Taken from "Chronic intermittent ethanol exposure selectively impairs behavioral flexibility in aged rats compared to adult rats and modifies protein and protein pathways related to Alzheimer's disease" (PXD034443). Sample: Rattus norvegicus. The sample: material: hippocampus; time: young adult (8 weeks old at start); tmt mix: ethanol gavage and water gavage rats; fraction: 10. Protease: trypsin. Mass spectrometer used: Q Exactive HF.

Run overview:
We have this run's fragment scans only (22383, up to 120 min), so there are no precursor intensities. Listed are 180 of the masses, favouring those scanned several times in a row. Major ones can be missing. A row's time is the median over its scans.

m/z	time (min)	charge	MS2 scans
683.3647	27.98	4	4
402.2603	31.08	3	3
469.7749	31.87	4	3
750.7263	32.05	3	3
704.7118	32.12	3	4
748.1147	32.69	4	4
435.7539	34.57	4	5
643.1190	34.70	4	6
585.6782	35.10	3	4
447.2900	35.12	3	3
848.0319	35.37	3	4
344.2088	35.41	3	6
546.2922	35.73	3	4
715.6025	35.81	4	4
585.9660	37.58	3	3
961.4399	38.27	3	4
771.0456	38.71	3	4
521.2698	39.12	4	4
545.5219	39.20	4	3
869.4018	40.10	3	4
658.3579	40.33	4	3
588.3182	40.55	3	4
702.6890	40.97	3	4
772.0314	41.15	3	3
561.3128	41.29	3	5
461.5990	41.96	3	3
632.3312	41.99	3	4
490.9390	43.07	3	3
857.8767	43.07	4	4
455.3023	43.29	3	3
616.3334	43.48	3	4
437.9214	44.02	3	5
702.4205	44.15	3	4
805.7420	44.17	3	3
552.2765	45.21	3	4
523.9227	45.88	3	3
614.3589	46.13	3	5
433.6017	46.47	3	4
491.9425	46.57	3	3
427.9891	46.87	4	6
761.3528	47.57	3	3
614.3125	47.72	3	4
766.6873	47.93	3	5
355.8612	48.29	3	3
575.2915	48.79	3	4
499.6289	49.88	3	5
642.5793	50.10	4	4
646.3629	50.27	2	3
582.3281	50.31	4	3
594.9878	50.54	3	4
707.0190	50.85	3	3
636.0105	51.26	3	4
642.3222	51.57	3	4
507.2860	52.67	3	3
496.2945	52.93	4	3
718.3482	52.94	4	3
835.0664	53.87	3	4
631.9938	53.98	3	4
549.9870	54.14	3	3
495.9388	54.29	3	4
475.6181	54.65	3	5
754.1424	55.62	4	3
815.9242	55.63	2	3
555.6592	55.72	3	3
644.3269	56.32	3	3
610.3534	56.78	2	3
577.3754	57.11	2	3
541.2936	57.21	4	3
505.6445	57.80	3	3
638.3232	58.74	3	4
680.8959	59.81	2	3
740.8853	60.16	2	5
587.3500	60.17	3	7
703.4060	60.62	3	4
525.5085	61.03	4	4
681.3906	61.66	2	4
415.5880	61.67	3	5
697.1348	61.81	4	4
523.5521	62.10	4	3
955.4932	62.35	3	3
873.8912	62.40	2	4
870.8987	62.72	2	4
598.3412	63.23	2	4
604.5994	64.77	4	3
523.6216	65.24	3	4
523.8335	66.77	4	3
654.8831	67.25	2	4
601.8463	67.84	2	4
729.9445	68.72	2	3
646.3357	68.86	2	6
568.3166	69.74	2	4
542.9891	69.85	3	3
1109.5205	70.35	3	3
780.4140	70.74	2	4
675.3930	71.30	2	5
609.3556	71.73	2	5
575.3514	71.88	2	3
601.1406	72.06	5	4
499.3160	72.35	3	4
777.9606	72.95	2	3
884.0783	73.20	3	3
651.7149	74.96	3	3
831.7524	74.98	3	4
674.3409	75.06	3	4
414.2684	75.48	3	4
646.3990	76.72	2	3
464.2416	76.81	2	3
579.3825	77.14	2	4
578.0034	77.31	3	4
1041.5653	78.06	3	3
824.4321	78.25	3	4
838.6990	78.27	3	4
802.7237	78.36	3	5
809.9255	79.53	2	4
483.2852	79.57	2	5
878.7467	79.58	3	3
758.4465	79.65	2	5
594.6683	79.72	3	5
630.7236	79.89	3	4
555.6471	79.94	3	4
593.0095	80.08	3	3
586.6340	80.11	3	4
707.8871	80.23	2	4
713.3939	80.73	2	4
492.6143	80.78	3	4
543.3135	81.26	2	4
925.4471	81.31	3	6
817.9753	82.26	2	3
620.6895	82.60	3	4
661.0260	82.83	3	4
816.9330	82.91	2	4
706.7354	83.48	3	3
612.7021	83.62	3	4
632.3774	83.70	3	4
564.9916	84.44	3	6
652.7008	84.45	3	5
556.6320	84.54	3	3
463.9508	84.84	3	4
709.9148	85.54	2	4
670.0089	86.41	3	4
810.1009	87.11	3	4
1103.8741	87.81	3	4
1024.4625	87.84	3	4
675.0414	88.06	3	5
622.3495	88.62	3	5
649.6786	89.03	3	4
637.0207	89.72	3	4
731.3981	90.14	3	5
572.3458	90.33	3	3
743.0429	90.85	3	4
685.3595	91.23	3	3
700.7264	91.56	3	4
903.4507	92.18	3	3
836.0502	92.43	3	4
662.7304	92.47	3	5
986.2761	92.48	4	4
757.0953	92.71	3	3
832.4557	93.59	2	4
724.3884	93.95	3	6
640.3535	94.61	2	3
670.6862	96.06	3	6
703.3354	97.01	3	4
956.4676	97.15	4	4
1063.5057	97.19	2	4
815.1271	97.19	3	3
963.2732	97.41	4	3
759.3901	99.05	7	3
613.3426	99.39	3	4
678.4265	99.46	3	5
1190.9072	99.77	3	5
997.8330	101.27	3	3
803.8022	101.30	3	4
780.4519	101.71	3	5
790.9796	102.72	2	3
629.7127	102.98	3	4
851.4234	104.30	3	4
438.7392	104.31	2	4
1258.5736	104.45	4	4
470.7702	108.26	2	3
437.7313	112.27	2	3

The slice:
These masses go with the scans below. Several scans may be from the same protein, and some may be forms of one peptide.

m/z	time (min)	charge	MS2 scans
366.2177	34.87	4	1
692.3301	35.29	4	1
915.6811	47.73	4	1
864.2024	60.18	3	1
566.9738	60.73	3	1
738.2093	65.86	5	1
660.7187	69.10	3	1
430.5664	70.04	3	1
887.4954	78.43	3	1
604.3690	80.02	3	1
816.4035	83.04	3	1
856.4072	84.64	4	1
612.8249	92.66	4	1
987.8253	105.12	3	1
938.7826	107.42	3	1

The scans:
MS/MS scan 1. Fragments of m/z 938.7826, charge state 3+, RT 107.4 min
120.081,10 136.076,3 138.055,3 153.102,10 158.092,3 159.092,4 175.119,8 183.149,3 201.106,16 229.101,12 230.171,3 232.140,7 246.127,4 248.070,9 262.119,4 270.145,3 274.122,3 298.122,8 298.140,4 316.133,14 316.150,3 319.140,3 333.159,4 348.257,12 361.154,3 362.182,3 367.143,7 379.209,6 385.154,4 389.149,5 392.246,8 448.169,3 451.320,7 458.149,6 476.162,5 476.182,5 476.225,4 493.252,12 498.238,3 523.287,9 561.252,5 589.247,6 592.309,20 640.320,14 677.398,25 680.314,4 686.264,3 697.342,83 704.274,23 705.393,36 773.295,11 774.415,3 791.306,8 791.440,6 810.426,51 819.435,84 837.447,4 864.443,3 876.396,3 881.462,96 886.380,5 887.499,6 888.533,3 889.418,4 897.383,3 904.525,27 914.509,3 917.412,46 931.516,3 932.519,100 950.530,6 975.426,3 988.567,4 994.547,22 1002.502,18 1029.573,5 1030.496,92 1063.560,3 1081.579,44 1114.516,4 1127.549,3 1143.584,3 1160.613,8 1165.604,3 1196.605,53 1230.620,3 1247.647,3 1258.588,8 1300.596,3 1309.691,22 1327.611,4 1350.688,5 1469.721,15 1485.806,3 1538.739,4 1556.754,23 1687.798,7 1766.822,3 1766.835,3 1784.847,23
Proposed sequence: [TMTpro]-SMS[Phospho]INLPMSC[Carbamidomethyl]LDSIALGFNFGR (high)
From: Microtubule-associated protein 2 (Map2, P15146)
Assigned peaks:
- y(1) +R, 175.119
- y(2) +G, 232.140
- y(3) +F, 379.209
- y(4) +N, 493.252
- y(5) +F, 640.320
- y(6) +G, 697.342
- y(7) +L, 810.426
- y(8) +A, 881.462
- y(9) +I, 994.547
- y(10) +S, 1081.579
- y(11) +D, 1196.605
- y(12) +L, 1309.691
- y(13) +C[Carbamidomethyl], 1469.721
- y(14) +S, 1556.754
- y(15) +M, 1687.798
- y(16) +P, 1784.847
- b(1) +[TMTpro]-S, 392.246
- b(2) +M, 523.287
- b(5) +S[Phospho]IN, 917.412
- b(6) +L, 1030.496
- b(7) +P, 1127.549
- b(8) +M, 1258.588
- y(1)-17, 158.092
- y(3)-17, 362.182
- y(4)-17, 476.225
- y(6)-17, 680.314
- y(8)-17, 864.443
- y(10)-18, 1063.560
- y(14)-18, 1538.739
- y(16)-18, 1766.835
- b(3)-98, 592.309
- b(4)-98, 705.393
- b(5)-98, 819.435
- b(6)-98, 932.519
- b(7)-98, 1029.573
- b(8)-98, 1160.613
- b(9)-98, 1247.647
- b(9)-18, 1327.611
- a(5), 889.418
- a(6), 1002.502
- int. PM-28, 201.106
- int. PM, 229.101
- int. C[Carbamidomethyl]L-28, 246.127
- int. SC[Carbamidomethyl], 248.070
- int. FN, 262.119
- int. C[Carbamidomethyl]L, 274.122
- int. PMS-18, 298.122
- int. LDS-18, 298.140
- int. PMS, 316.133
- int. LDS, 316.150
- int. GFN, 319.140
- int. SC[Carbamidomethyl]L, 361.154
- int. C[Carbamidomethyl]LD, 389.149
- int. PMSC[Carbamidomethyl], 476.162
- int. SC[Carbamidomethyl]LD, 476.182
- int. PMSC[Carbamidomethyl]L, 589.247
- int. PMSC[Carbamidomethyl]LD, 704.274
- Imm-F, 120.081

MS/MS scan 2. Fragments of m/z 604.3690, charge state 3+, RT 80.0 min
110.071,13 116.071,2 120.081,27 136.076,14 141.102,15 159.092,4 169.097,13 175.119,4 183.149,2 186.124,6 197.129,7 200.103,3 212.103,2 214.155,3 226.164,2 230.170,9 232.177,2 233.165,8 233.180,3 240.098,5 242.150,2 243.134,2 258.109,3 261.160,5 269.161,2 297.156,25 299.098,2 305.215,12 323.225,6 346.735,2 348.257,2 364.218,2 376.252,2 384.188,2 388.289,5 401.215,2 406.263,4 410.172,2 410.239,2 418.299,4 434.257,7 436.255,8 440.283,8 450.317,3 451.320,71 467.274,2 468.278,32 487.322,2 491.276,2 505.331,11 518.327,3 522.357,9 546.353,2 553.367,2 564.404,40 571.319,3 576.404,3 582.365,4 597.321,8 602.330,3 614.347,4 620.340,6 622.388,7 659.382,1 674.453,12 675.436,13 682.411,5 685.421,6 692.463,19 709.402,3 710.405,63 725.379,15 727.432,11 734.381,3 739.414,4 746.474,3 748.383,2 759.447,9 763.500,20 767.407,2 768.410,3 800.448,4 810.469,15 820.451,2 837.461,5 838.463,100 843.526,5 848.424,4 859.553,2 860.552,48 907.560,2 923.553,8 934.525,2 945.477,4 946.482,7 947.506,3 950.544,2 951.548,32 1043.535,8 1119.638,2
Proposed sequence: [TMTpro]-YLEQLPAQLK[TMTpro] (high)
From: Glutathione S-transferase Mu 5 (Gstm5, Q9Z1B2)
Assigned peaks:
- y(1) +K[TMTpro], 451.320
- y(1)^2, 226.164
- y(2) +L, 564.404
- y(3) +Q, 692.463
- y(3)^2, 346.735
- y(4) +A, 763.500
- y(5) +P, 860.552
- y(6)^2 +L, 487.322
- b(1) +[TMTpro]-Y, 468.278
- b(3) +LE, 710.405
- b(4) +Q, 838.463
- b(5) +L, 951.548
- b(7) +PA, 1119.638
- y(3)-18, 674.453
- y(3)-17, 675.436
- y(4)-17, 746.474
- y(5)-17, 843.526
- b(4)-18, 820.451
- b(5)-17, 934.525
- a(1), 440.283
- a(2), 553.367
- a(3), 682.411
- a(4), 810.469
- a(5), 923.553
- int. PA-28, 141.102
- int. PA, 169.097
- int. AQ, 200.103
- int. QL-28, 214.155
- int. EQ-18, 240.098
- int. QL, 242.150
- int. LE, 243.134
- int. EQ, 258.109
- int. PAQ, 297.156
- int. QLPA, 410.239
- Imm-Y, 136.076
- cleaved tag, 305.215

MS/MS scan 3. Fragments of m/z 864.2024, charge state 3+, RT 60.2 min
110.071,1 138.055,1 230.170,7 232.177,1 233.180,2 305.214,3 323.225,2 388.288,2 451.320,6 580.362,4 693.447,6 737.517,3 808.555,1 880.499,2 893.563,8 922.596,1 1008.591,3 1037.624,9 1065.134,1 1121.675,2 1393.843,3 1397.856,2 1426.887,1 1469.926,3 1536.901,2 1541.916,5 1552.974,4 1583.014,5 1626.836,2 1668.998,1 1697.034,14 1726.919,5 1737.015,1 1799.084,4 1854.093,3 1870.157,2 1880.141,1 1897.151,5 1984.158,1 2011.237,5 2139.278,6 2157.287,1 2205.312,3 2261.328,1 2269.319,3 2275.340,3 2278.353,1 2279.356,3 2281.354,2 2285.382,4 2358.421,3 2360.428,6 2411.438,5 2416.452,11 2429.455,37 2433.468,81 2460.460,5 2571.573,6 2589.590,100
Proposed sequence: [TMTpro]-K[TMTpro]ANDK[TMTpro]LDTVLEK[TMTpro] (high)
From: Microtubule-associated protein 2 (Map2, P15146)
Assigned peaks:
- y(1) +K[TMTpro], 451.320
- y(2) +E, 580.362
- y(3) +L, 693.447
- y(5) +TV, 893.563
- y(6) +D, 1008.591
- y(7) +L, 1121.675
- y(9) +DK[TMTpro], 1668.998
- y(11) +AN, 1854.093
- b(1) +[TMTpro]-K[TMTpro], 737.517
- b(2) +A, 808.555
- b(3) +N, 922.596
- b(4) +D, 1037.624
- b(5) +K[TMTpro], 1469.926
- b(6) +L, 1583.014
- b(8) +DT, 1799.084
- b(10) +VL, 2011.237
- b(9)-18, 1880.141
- cleaved tag, 305.214

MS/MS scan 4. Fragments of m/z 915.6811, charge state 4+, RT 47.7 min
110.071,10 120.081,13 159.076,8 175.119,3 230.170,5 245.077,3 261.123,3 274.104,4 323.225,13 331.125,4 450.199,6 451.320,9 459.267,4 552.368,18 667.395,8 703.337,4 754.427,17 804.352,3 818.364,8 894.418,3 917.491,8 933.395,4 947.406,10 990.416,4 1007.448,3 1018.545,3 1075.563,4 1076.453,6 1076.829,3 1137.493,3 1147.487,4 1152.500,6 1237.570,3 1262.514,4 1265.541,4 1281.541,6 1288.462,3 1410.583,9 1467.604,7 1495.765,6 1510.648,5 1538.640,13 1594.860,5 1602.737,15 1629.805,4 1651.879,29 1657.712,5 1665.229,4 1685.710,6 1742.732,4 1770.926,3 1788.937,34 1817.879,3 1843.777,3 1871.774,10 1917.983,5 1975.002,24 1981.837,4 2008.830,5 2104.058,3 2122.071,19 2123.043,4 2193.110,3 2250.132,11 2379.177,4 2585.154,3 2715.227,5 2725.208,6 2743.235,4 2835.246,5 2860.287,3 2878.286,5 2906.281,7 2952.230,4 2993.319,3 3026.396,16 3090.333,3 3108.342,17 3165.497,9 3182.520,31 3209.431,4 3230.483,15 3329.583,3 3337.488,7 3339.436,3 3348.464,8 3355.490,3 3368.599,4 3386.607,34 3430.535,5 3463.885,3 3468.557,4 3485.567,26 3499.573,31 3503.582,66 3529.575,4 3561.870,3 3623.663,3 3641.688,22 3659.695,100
Proposed sequence: [TMTpro]-SAN[Deamidated]GFPYREEEEGAFGEHGSQGTYSDTK[TMTpro] (medium)
From: Microtubule-associated protein 2 (Map2, P15146), if the peptide is right
Assigned peaks:
- y(1) +K[TMTpro], 451.320
- y(2) +T, 552.368
- y(3) +D, 667.395
- y(4) +S, 754.427
- y(5) +Y, 917.491
- y(6) +T, 1018.545
- y(7) +G, 1075.563
- y(14), 1817.879
- b(21), 2585.154
- b(23) +GT, 2743.235
- b(24) +Y, 2906.281
- b(25) +S, 2993.319
- b(26) +D, 3108.342
- y(23)-18, 2860.287
- b(23)-18, 2725.208
- b(26)-18, 3090.333
- a(23), 2715.227
- a(24), 2878.286
- precursor, 3659.695
- Imm-H, 110.071
- Imm-F, 120.081

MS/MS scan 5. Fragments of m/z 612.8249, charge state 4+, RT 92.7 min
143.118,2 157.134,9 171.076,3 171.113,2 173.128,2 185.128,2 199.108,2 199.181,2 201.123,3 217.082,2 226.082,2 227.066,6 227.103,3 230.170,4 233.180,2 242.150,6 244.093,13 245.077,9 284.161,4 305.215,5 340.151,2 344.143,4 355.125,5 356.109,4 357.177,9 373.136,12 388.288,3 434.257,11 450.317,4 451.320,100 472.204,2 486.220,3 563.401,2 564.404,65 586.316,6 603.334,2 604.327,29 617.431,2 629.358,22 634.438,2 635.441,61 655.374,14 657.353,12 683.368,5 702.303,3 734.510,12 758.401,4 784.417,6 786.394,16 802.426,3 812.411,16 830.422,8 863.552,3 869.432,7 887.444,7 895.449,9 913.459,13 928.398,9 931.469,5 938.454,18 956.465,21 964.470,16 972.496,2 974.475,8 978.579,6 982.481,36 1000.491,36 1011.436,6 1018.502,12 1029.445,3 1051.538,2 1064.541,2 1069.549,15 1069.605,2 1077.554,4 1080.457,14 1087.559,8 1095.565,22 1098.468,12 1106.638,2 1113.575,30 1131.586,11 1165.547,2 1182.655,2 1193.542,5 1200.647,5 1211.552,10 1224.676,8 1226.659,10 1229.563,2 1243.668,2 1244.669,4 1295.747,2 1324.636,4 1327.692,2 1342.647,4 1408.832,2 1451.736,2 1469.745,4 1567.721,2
Proposed sequence: [TMTpro]-ETS[Phospho]PETSLIQDEVALK[TMTpro] (medium); alternatively [TMTpro]-ET[Phospho]SPETSLIQDEVALK[TMTpro] (very low)
From: Microtubule-associated protein 2 (Map2, P15146)
Assigned peaks (best match):
- y(1) +K[TMTpro], 451.320
- y(2) +L, 564.404
- y(3) +A, 635.441
- y(4) +V, 734.510
- y(5) +E, 863.552
- y(6) +D, 978.579
- y(7) +Q, 1106.638
- b(1) +[TMTpro]-E, 434.257
- b(3) +TS[Phospho], 702.303
- b(5) +PE, 928.398
- b(6) +T, 1029.445
- b(8) +SL, 1229.563
- b(9) +I, 1342.647
- y(3)-18, 617.431
- b(3)-98, 604.327
- b(5)-98, 830.422
- b(6)-98, 931.469
- b(6)-18, 1011.436
- b(7)-98, 1018.502
- b(7)-18, 1098.468
- b(8)-98, 1131.586
- b(8)-18, 1211.552
- b(9)-98, 1244.669
- b(9)-18, 1324.636
- b(11)-18, 1567.721
- int. VA-28, 143.118
- int. AL-28, 157.134
- int. VA, 171.113
- int. SL-28, 173.128
- int. AL, 185.128
- int. PE-28, 199.108
- int. SL, 201.123
- int. DE-28, 217.082
- int. DE-18, 227.066
- int. PE, 227.103
- int. IQ, 242.150
- int. QD, 244.093
- int. DE, 245.077
- int. DEV, 344.143
- int. QDE-18, 355.125
- int. IQD, 357.177
- int. QDE, 373.136
- int. QDEV, 472.204
- int. IQDE, 486.220
- cleaved tag, 305.215

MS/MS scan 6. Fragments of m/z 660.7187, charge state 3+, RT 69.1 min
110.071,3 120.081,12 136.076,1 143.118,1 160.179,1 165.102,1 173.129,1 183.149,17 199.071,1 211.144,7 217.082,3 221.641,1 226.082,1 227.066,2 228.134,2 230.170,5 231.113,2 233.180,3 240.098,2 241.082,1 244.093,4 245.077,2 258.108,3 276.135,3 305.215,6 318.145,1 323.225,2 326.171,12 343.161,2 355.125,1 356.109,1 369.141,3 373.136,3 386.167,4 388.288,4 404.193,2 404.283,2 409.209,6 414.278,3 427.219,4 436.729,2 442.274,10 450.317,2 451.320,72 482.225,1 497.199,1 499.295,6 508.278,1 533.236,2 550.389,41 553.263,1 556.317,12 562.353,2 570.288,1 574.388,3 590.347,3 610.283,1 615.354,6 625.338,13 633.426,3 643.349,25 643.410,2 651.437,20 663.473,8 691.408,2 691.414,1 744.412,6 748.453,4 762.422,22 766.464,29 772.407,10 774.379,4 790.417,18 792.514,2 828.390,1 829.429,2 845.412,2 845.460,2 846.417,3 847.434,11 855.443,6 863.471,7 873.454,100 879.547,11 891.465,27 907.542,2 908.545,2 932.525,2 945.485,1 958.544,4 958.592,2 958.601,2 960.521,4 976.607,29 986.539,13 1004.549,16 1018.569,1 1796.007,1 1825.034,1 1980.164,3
Proposed sequence: [TMTpro]-HGGSFTLPLDTVK[TMTpro] (high)
From: Microtubule-associated protein 2 (Map2, P15146)
Assigned peaks:
- y(1) +K[TMTpro], 451.320
- y(2) +V, 550.389
- y(3) +T, 651.437
- y(4) +D, 766.464
- y(5) +L, 879.547
- y(6) +P, 976.607
- b(1) +[TMTpro]-H, 442.274
- b(1)^2, 221.641
- b(2) +G, 499.295
- b(3) +G, 556.317
- b(4) +S, 643.349
- b(5) +F, 790.417
- b(6) +T, 891.465
- b(7) +L, 1004.549
- y(3)-18, 633.426
- y(4)-18, 748.453
- y(6)-18, 958.592
- b(4)-18, 625.338
- b(5)-18, 772.407
- b(6)-18, 873.454
- b(7)-18, 986.539
- a(1), 414.278
- a(4), 615.354
- a(5), 762.422
- a(6), 863.471
- int. LP-28, 183.149
- int. DT-18, 199.071
- int. LP, 211.144
- int. DT, 217.082
- int. PLD, 326.171
- int. PLDT, 427.219
- Imm-H, 110.071
- Imm-F, 120.081
- cleaved tag, 305.215

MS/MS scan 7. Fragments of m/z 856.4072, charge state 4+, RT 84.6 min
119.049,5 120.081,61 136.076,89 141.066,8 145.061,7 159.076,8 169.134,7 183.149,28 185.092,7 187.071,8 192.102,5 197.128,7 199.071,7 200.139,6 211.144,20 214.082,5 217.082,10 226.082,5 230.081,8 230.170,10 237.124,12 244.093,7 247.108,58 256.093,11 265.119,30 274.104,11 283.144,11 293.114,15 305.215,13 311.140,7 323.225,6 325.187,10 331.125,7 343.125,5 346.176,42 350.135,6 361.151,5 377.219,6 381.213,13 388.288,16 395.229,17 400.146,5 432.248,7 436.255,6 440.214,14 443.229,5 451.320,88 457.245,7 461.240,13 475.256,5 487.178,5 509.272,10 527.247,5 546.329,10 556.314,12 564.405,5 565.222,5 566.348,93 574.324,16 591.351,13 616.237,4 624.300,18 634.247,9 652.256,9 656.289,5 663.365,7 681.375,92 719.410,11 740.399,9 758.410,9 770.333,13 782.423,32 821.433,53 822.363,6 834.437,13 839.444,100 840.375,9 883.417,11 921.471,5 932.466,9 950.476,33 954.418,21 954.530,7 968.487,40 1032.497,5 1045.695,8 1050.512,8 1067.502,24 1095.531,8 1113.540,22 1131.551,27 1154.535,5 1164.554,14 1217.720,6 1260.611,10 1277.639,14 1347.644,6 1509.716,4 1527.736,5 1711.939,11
Proposed sequence: YTVPLPSPVQDSENLSGESGSFYEGTDDK[TMTpro] (high)
From: Microtubule-associated protein 2 (Map2, P15146)
Assigned peaks:
- y(1) +K[TMTpro], 451.320
- y(2) +D, 566.348
- y(3) +D, 681.375
- y(4) +T, 782.423
- y(5) +G, 839.444
- y(6) +E, 968.487
- y(7) +Y, 1131.551
- y(11), 1509.716
- b(2) +YT, 265.119
- b(4) +VP, 461.240
- b(5) +L, 574.324
- b(7) +PS, 758.410
- b(9) +PV, 954.530
- b(14), 1527.736
- y(3)-18, 663.365
- y(5)-18, 821.433
- y(6)-18, 950.476
- y(7)-18, 1113.540
- y(8)-18, 1260.611
- y(9)-18, 1347.644
- b(2)-18, 247.108
- b(3)-18, 346.176
- b(4)-18, 443.229
- b(5)-18, 556.314
- b(7)-18, 740.399
- a(2), 237.124
- a(5), 546.329
- int. GT-18, 141.066
- int. SG, 145.061
- int. GT, 159.076
- int. VP-28, 169.134
- int. PL-28, 183.149
- int. PS, 185.092
- int. GE, 187.071
- int. VP, 197.128
- int. SE-18, 199.071
- int. PL, 211.144
- int. SE, 217.082
- int. QD, 244.093
- int. SGE-18, 256.093
- int. SGE, 274.104
- int. FY-28, 283.144
- int. YE, 293.114
- int. FY, 311.140
- int. PVQ, 325.187
- int. QDS, 331.125
- int. YEG, 350.135
- int. PSPV, 381.213
- int. PLPS, 395.229
- int. PVQD, 440.214
- int. PSPVQ, 509.272
- int. PVQDS, 527.247
- int. PLPSPV, 591.351
- int. PSPVQD, 624.300
- int. PVQDSE, 656.289
- Imm-F, 120.081
- Imm-Y, 136.076
- cleaved tag, 305.215

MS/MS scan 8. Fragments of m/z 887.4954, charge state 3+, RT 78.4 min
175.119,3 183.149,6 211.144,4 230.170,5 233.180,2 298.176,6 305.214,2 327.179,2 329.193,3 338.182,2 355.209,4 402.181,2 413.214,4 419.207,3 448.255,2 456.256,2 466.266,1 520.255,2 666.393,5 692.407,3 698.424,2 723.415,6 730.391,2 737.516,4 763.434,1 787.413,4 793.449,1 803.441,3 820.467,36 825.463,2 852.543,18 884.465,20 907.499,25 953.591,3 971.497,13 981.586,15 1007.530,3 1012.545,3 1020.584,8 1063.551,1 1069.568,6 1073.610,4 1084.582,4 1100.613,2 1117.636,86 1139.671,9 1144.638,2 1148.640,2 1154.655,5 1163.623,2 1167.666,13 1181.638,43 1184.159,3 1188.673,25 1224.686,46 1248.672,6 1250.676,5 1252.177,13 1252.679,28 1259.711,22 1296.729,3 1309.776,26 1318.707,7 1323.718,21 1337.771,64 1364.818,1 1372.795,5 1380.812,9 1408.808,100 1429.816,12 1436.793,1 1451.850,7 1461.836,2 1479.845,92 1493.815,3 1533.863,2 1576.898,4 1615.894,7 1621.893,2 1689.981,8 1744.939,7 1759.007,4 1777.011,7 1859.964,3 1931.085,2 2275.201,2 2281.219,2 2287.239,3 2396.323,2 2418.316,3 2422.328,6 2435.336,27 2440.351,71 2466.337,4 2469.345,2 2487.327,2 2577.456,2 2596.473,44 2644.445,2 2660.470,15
Proposed sequence: [TMTpro]-K[TMTpro]DEWGLAAPISPGPLTPM[Oxidation]R (high)
From: Microtubule-associated protein 2 (Map2, P15146)
Assigned peaks:
- y(1) +R, 175.119
- y(3) +PM[Oxidation], 419.207
- y(4) +T, 520.255
- y(6) +PL, 730.391
- y(7) +G, 787.413
- y(8) +P, 884.465
- y(9) +S, 971.497
- y(10) +I, 1084.582
- y(11) +P, 1181.638
- y(12) +A, 1252.679
- y(13) +A, 1323.718
- y(14) +L, 1436.793
- y(15) +G, 1493.815
- b(1) +[TMTpro]-K[TMTpro], 737.516
- b(2) +D, 852.543
- b(3) +E, 981.586
- b(4) +W, 1167.666
- b(5) +G, 1224.686
- b(6) +L, 1337.771
- b(7) +A, 1408.808
- b(8) +A, 1479.845
- b(9) +P, 1576.898
- b(10) +I, 1689.981
- b(11) +S, 1777.011
- b(13) +PG, 1931.085
- y(3)-64, 355.209
- y(3)-17, 402.181
- y(4)-64, 456.256
- y(6)-64, 666.393
- y(7)-64, 723.415
- y(8)-64, 820.467
- y(9)-64, 907.499
- y(10)-64, 1020.584
- y(11)-64, 1117.636
- y(11)-18, 1163.623
- y(12)-64, 1188.673
- y(13)-64, 1259.711
- y(14)-64, 1372.795
- y(15)-64, 1429.816
- y(16)-64, 1615.894
- y(17)-64, 1744.939
- y(18)-64, 1859.964
- b(8)-18, 1461.836
- b(11)-18, 1759.007
- b(18)-17, 2469.345
- a(3), 953.591
- a(4), 1139.671
- a(6), 1309.776
- a(7), 1380.812
- a(8), 1451.850
- precursor, 2660.470
- int. PI-28, 183.149
- int. PI, 211.144
- int. PIS, 298.176
- int. PGPLT, 466.266
- cleaved tag, 305.214

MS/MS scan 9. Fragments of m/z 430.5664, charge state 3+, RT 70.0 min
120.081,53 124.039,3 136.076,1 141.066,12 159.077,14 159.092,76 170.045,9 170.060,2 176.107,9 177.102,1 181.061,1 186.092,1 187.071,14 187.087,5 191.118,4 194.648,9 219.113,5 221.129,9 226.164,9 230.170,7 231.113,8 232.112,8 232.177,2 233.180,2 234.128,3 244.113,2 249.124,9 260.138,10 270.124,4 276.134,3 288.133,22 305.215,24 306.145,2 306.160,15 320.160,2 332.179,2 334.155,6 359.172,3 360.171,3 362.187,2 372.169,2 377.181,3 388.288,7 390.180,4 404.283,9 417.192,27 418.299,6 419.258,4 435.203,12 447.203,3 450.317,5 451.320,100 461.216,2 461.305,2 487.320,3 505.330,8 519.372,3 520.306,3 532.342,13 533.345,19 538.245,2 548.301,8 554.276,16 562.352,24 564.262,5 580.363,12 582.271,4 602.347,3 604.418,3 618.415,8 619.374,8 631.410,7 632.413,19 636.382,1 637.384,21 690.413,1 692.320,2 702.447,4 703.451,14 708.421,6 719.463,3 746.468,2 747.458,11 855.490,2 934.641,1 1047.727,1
Proposed sequence: FTWFAGEK[TMTpro] (high)
From: Glutathione S-transferase Mu 5 (Gstm5, Q9Z1B2)
Assigned peaks:
- y(1) +K[TMTpro], 451.320
- y(1)^2, 226.164
- y(2) +E, 580.363
- y(3) +G, 637.384
- y(4) +A, 708.421
- y(5) +F, 855.490
- b(2) +FT, 249.124
- b(3) +W, 435.203
- b(4) +F, 582.271
- y(2)-18, 562.352
- y(3)-18, 619.374
- y(4)-18, 690.413
- b(2)-18, 231.113
- b(3)-18, 417.192
- b(4)-18, 564.262
- b(6)-18, 692.320
- a(2), 221.129
- a(4), 554.276
- int. GE-28, 159.077
- int. GE, 187.071
- int. FA-28, 191.118
- int. FA, 219.113
- int. TW-28, 260.138
- int. TW-18, 270.124
- int. FAG, 276.134
- int. TW, 288.133
- int. WF-28, 306.160
- int. WF, 334.155
- Imm-F, 120.081
- Imm-W, 159.092
- cleaved tag, 305.215

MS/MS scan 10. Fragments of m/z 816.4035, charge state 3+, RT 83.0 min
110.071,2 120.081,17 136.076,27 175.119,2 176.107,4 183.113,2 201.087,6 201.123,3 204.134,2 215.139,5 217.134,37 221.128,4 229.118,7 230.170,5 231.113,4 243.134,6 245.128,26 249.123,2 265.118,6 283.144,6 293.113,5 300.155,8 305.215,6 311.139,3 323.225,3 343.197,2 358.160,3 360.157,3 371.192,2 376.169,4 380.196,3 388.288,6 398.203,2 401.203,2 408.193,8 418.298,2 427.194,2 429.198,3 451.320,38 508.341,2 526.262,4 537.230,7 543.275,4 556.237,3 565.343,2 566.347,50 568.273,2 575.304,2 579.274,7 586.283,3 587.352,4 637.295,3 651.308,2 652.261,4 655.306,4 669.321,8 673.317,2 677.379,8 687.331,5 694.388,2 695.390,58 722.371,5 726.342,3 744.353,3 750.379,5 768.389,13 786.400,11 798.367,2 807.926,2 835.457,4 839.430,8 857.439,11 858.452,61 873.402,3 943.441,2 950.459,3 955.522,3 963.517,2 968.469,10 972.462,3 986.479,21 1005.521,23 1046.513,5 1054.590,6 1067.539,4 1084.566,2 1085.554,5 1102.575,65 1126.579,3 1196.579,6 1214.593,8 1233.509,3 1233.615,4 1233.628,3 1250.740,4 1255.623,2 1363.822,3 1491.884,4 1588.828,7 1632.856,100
Proposed sequence: LEGAGSATVAEVEMPFYEDK[TMTpro] (high)
From: Microtubule-associated protein 2 (Map2, P15146)
Assigned peaks:
- y(1) +K[TMTpro], 451.320
- y(2) +D, 566.347
- y(3) +E, 695.390
- y(4) +Y, 858.452
- y(5) +F, 1005.521
- y(6) +P, 1102.575
- y(7) +M, 1233.615
- b(2) +LE, 243.134
- b(3) +G, 300.155
- b(4) +A, 371.192
- b(7) +GSA, 586.283
- b(8) +T, 687.331
- b(9) +V, 786.400
- b(10) +A, 857.439
- b(11) +E, 986.479
- b(12) +V, 1085.554
- b(13) +E, 1214.593
- y(3)-18, 677.379
- y(6)-18, 1084.566
- y(6)-17^2, 543.275
- y(8)-17^2, 673.317
- b(7)-18, 568.273
- b(8)-18, 669.321
- b(9)-18, 768.389
- b(10)-18, 839.430
- b(11)-18, 968.469
- b(12)-18, 1067.539
- b(13)-18, 1196.579
- a(2), 215.139
- a(4), 343.197
- int. TV-18, 183.113
- int. AE, 201.087
- int. TV, 201.123
- int. PF-28, 217.134
- int. EV, 229.118
- int. PF, 245.128
- int. YE-28, 265.118
- int. FY-28, 283.144
- int. YE, 293.113
- int. FY, 311.139
- int. EVE, 358.160
- int. VEM, 360.157
- int. MPF, 376.169
- int. TVAE, 401.203
- int. PFY, 408.193
- int. AEVE, 429.198
- int. PFYED, 652.261
- Imm-F, 120.081
- Imm-Y, 136.076
- cleaved tag, 305.215

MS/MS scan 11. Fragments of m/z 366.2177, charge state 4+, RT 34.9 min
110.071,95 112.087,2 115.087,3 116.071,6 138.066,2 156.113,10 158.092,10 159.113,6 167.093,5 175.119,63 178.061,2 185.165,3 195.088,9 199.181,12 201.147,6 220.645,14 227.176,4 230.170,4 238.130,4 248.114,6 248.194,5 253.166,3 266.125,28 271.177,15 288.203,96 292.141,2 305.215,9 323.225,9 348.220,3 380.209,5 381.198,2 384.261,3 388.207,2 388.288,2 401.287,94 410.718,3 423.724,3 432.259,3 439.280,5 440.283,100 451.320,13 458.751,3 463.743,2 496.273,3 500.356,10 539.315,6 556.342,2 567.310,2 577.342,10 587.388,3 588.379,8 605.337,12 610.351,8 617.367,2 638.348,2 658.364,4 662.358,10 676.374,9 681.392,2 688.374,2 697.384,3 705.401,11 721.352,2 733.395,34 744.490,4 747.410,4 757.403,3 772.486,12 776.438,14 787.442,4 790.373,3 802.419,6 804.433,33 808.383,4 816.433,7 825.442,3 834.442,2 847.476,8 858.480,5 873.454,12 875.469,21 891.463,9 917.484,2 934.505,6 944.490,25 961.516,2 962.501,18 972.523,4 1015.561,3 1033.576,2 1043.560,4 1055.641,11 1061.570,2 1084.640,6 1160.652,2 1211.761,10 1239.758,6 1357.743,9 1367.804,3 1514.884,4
Proposed sequence: [TMTpro]-AGHYAASVIIR (high)
From: Adenosine kinase (Adk, Q64640)
Assigned peaks:
- y(1) +R, 175.119
- y(2) +I, 288.203
- y(3) +I, 401.287
- y(3)^2, 201.147
- y(4) +V, 500.356
- y(5) +S, 587.388
- b(4), 733.395
- b(5) +A, 804.433
- b(6) +A, 875.469
- b(7) +S, 962.501
- b(8) +V, 1061.570
- y(1)-17, 158.092
- y(2)-17, 271.177
- y(3)-17, 384.261
- b(7)-18, 944.490
- b(8)-18, 1043.560
- a(4), 705.401
- a(5), 776.438
- a(6), 847.476
- a(7), 934.505
- a(8), 1033.576
- int. GH-28, 167.093
- int. GH, 195.088
- int. II-28, 199.181
- int. II, 227.176
- Imm-H, 110.071
- Imm-R-17, 112.087
- cleaved tag, 305.215

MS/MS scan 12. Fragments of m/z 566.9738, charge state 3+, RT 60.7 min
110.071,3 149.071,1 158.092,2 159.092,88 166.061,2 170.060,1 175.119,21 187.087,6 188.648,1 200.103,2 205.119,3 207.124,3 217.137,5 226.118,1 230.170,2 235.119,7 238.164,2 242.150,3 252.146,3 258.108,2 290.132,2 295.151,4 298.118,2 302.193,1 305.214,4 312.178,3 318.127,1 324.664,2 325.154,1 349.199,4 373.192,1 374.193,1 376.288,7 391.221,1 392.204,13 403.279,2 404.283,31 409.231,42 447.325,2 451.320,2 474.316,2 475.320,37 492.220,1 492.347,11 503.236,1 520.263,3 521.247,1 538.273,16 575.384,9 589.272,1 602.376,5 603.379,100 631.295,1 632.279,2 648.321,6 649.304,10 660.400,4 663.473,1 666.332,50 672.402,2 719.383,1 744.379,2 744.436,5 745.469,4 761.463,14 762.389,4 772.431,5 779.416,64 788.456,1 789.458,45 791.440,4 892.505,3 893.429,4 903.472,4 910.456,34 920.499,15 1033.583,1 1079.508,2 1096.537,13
Proposed sequence: [TMTpro]-VAQWMIQEPHR (high)
From: Adenosine kinase (Adk, Q64640)
Assigned peaks:
- y(1) +R, 175.119
- y(2) +H, 312.178
- y(3) +P, 409.231
- y(3)^2, 205.119
- y(4) +E, 538.273
- y(5) +Q, 666.332
- y(6) +I, 779.416
- y(7) +M, 910.456
- y(8) +W, 1096.537
- y(10)^2 +AQ, 648.321
- b(1) +[TMTpro]-V, 404.283
- b(2) +A, 475.320
- b(3) +Q, 603.379
- b(4) +W, 789.458
- b(5) +M, 920.499
- b(6) +I, 1033.583
- y(1)-17, 158.092
- y(2)-17, 295.151
- y(3)-18, 391.221
- y(3)-17, 392.204
- y(4)-18, 520.263
- y(4)-17, 521.247
- y(5)-17, 649.304
- y(5)-18^2, 324.664
- y(5)-17^2, 325.154
- y(6)-17, 762.389
- y(7)-17, 893.429
- y(8)-17, 1079.508
- b(4)-17, 772.431
- b(5)-17, 903.472
- a(1), 376.288
- a(2), 447.325
- a(3), 575.384
- a(4), 761.463
- a(5), 892.505
- int. AQ, 200.103
- int. PH-28, 207.124
- int. PH, 235.119
- int. IQ, 242.150
- int. QE, 258.108
- int. WM-28, 290.132
- int. WM, 318.127
- int. MIQ, 373.192
- int. QEPH, 492.220
- Imm-H, 110.071
- Imm-W, 159.092
- cleaved tag, 305.214

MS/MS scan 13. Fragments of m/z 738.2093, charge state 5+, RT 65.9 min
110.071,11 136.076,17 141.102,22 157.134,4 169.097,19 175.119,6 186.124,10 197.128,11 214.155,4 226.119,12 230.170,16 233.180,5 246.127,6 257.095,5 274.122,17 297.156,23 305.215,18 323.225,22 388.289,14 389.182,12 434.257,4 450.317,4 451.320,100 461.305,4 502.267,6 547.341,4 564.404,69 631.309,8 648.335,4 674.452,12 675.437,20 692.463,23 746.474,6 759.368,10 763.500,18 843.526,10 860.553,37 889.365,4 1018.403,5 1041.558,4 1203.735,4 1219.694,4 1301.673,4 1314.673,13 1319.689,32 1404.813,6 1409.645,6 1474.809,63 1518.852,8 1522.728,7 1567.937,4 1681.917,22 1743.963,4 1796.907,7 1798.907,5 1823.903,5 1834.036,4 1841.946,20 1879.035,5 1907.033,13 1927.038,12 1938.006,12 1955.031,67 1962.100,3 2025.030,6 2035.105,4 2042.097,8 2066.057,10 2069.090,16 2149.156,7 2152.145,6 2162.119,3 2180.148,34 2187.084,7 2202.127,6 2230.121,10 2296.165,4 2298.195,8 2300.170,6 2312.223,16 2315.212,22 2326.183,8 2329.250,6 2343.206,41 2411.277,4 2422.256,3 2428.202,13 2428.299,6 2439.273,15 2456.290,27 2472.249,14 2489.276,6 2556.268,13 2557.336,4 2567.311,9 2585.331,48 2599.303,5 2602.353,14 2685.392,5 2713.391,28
Proposed sequence: [TMTpro]-LC[Carbamidomethyl]YNSNHESLK[TMTpro]PQYLEQLPAQLK[TMTpro] at M+1 (high)
From: Glutathione S-transferase Mu 5 (Gstm5, Q9Z1B2)
Assigned peaks:
- y(1) +K[TMTpro], 451.320
- y(2) +L, 564.404
- y(3) +Q, 692.463
- y(4) +A, 763.500
- y(5) +P, 860.553
- b(9), 1409.645
- b(10) +L, 1522.728
- b(11) +K[TMTpro], 1955.031
- b(13) +PQ, 2180.148
- b(14) +Y, 2343.206
- b(15) +L, 2456.290
- b(16) +E, 2585.331
- b(17) +Q, 2713.391
- y(3)-18, 674.452
- y(3)-17, 675.437
- y(4)-17, 746.474
- y(5)-17, 843.526
- b(11)-17, 1938.006
- b(13)-18, 2162.119
- b(14)-17, 2326.183
- b(15)-17, 2439.273
- b(16)-18, 2567.311
- a(11), 1927.038
- a(13), 2152.145
- a(14), 2315.212
- a(15), 2428.299
- a(16), 2557.336
- a(17), 2685.392
- int. PA-28, 141.102
- int. PA, 169.097
- int. PQ, 226.119
- int. PAQ, 297.156
- int. PQY, 389.182
- int. PQYL, 502.267
- int. PQYLE, 631.309
- int. PQYLEQ, 759.368
- Imm-H, 110.071
- Imm-Y, 136.076
- cleaved tag, 305.215

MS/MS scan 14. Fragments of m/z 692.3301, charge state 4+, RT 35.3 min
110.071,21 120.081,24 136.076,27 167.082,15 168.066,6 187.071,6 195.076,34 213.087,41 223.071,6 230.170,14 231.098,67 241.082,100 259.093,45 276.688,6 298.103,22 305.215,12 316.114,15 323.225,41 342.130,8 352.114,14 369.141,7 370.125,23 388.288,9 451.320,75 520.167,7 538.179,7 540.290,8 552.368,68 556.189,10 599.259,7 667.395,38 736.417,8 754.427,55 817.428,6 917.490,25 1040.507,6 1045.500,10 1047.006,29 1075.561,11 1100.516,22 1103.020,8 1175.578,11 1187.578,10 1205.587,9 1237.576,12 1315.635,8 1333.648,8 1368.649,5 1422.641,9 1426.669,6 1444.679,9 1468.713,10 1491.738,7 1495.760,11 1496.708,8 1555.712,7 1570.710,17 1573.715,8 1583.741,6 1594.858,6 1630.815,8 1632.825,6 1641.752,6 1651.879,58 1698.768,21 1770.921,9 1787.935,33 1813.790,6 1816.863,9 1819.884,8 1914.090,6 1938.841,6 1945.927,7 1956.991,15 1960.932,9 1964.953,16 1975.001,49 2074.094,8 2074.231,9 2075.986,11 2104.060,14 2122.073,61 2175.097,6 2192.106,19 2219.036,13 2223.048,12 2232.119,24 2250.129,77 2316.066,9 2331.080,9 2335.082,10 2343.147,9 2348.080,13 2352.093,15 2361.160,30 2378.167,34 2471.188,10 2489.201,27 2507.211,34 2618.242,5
Proposed sequence: [TMTpro]-EEEEGAFGEHGSQGTYSDTK[TMTpro] (fairly high)
From: Microtubule-associated protein 2 (Map2, P15146)
Assigned peaks:
- y(1) +K[TMTpro], 451.320
- y(2) +T, 552.368
- y(2)^2, 276.688
- y(3) +D, 667.395
- y(4) +S, 754.427
- y(5) +Y, 917.490
- y(7) +GT, 1075.561
- y(16), 1945.927
- y(4)-18, 736.417
- int. EEG-18, 298.103
- int. EEG, 316.114
- Imm-H, 110.071
- Imm-F, 120.081
- Imm-Y, 136.076
- cleaved tag, 305.215

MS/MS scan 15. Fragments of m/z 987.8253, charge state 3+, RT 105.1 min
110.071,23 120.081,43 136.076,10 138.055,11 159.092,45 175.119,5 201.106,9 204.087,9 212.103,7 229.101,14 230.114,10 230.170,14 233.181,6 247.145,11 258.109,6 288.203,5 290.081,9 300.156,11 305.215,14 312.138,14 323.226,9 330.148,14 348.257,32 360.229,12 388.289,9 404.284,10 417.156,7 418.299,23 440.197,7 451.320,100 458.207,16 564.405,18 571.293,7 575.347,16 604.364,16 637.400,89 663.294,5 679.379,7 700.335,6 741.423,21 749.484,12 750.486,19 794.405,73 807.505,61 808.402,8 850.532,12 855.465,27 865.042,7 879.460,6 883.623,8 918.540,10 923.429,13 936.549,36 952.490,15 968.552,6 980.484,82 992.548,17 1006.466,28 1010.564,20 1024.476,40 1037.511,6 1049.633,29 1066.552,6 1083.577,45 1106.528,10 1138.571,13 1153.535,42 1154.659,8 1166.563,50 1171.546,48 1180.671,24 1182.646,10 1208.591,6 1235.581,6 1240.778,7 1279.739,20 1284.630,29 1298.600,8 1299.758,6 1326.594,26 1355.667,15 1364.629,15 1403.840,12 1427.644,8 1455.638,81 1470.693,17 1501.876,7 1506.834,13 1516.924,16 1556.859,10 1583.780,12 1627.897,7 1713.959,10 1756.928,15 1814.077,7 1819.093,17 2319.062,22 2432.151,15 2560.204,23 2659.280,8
Proposed sequence: [TMTpro]-IC[Carbamidomethyl]TDWWC[Carbamidomethyl]EPMTQLEGLWK[TMTpro] (high)
From: Alpha-ketoglutarate-dependent dioxygenase FTO (Fto, Q2A121)
Assigned peaks:
- y(1) +K[TMTpro], 451.320
- y(2) +W, 637.400
- y(3) +L, 750.486
- y(4) +G, 807.505
- y(5) +E, 936.549
- y(6) +L, 1049.633
- y(10), 1506.834
- b(1) +[TMTpro]-I, 418.299
- b(3) +C[Carbamidomethyl]T, 679.379
- b(4) +D, 794.405
- b(5) +W, 980.484
- b(6) +W, 1166.563
- b(7) +C[Carbamidomethyl], 1326.594
- b(8) +E, 1455.638
- y(5)-18, 918.540
- a(5), 952.490
- a(6), 1138.571
- a(7), 1298.600
- a(8), 1427.644
- int. LEG, 300.156
- int. PMT-18, 312.138
- int. PMT, 330.148
- int. PMTQ, 458.207
- int. PMTQL, 571.293
- int. PMTQLE, 700.335
- Imm-W, 159.092
- cleaved tag, 305.215

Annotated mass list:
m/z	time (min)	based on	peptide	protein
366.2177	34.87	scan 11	[TMTpro]-AGHYAASVIIR	Adk
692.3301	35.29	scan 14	[TMTpro]-EEEEGAFGEHGSQGTYSDTK[TMTpro]	Map2
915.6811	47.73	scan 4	[TMTpro]-SAN[Deamidated]GFPYREEEEGAFGEHGSQGTYSDTK[TMTpro] (uncertain)	Map2, if the peptide is right
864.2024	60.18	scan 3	[TMTpro]-K[TMTpro]ANDK[TMTpro]LDTVLEK[TMTpro]	Map2
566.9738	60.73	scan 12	[TMTpro]-VAQWMIQEPHR	Adk
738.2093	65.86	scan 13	[TMTpro]-LC[Carbamidomethyl]YNSNHESLK[TMTpro]PQYLEQLPAQLK[TMTpro] at M+1	Gstm5
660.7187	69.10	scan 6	[TMTpro]-HGGSFTLPLDTVK[TMTpro]	Map2
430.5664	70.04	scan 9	FTWFAGEK[TMTpro]	Gstm5
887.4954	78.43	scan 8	[TMTpro]-K[TMTpro]DEWGLAAPISPGPLTPM[Oxidation]R	Map2
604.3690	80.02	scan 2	[TMTpro]-YLEQLPAQLK[TMTpro]	Gstm5
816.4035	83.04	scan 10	LEGAGSATVAEVEMPFYEDK[TMTpro]	Map2
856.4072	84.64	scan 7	YTVPLPSPVQDSENLSGESGSFYEGTDDK[TMTpro]	Map2
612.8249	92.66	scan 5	[TMTpro]-ETS[Phospho]PETSLIQDEVALK[TMTpro] (site uncertain)	Map2
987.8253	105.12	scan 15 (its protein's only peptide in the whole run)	[TMTpro]-IC[Carbamidomethyl]TDWWC[Carbamidomethyl]EPMTQLEGLWK[TMTpro]	Fto (rests on one peptide)
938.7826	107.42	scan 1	[TMTpro]-SMS[Phospho]INLPMSC[Carbamidomethyl]LDSIALGFNFGR	Map2

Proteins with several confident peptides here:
- Scans 1, 3, 5, 6, 7, 8, 10 and 14: 8 peptides of Microtubule-associated protein 2 (Map2, P15146). These scans cover residues 52-71, 275-293, 318-330, 547-566, 702-723, 878-906, 958-969 and 1160-1175 of its 1861 residues. Scan 4 may belong here too.
- Scans 2, 9 and 13: 3 peptides of Glutathione S-transferase Mu 5 (Gstm5, Q9Z1B2). These scans cover residues 118-140 and 149-156 of its 225 residues.
- Scans 11 and 12: 2 peptides of Adenosine kinase (Adk, Q64640). These scans cover residues 88-98 and 338-348 of its 361 residues.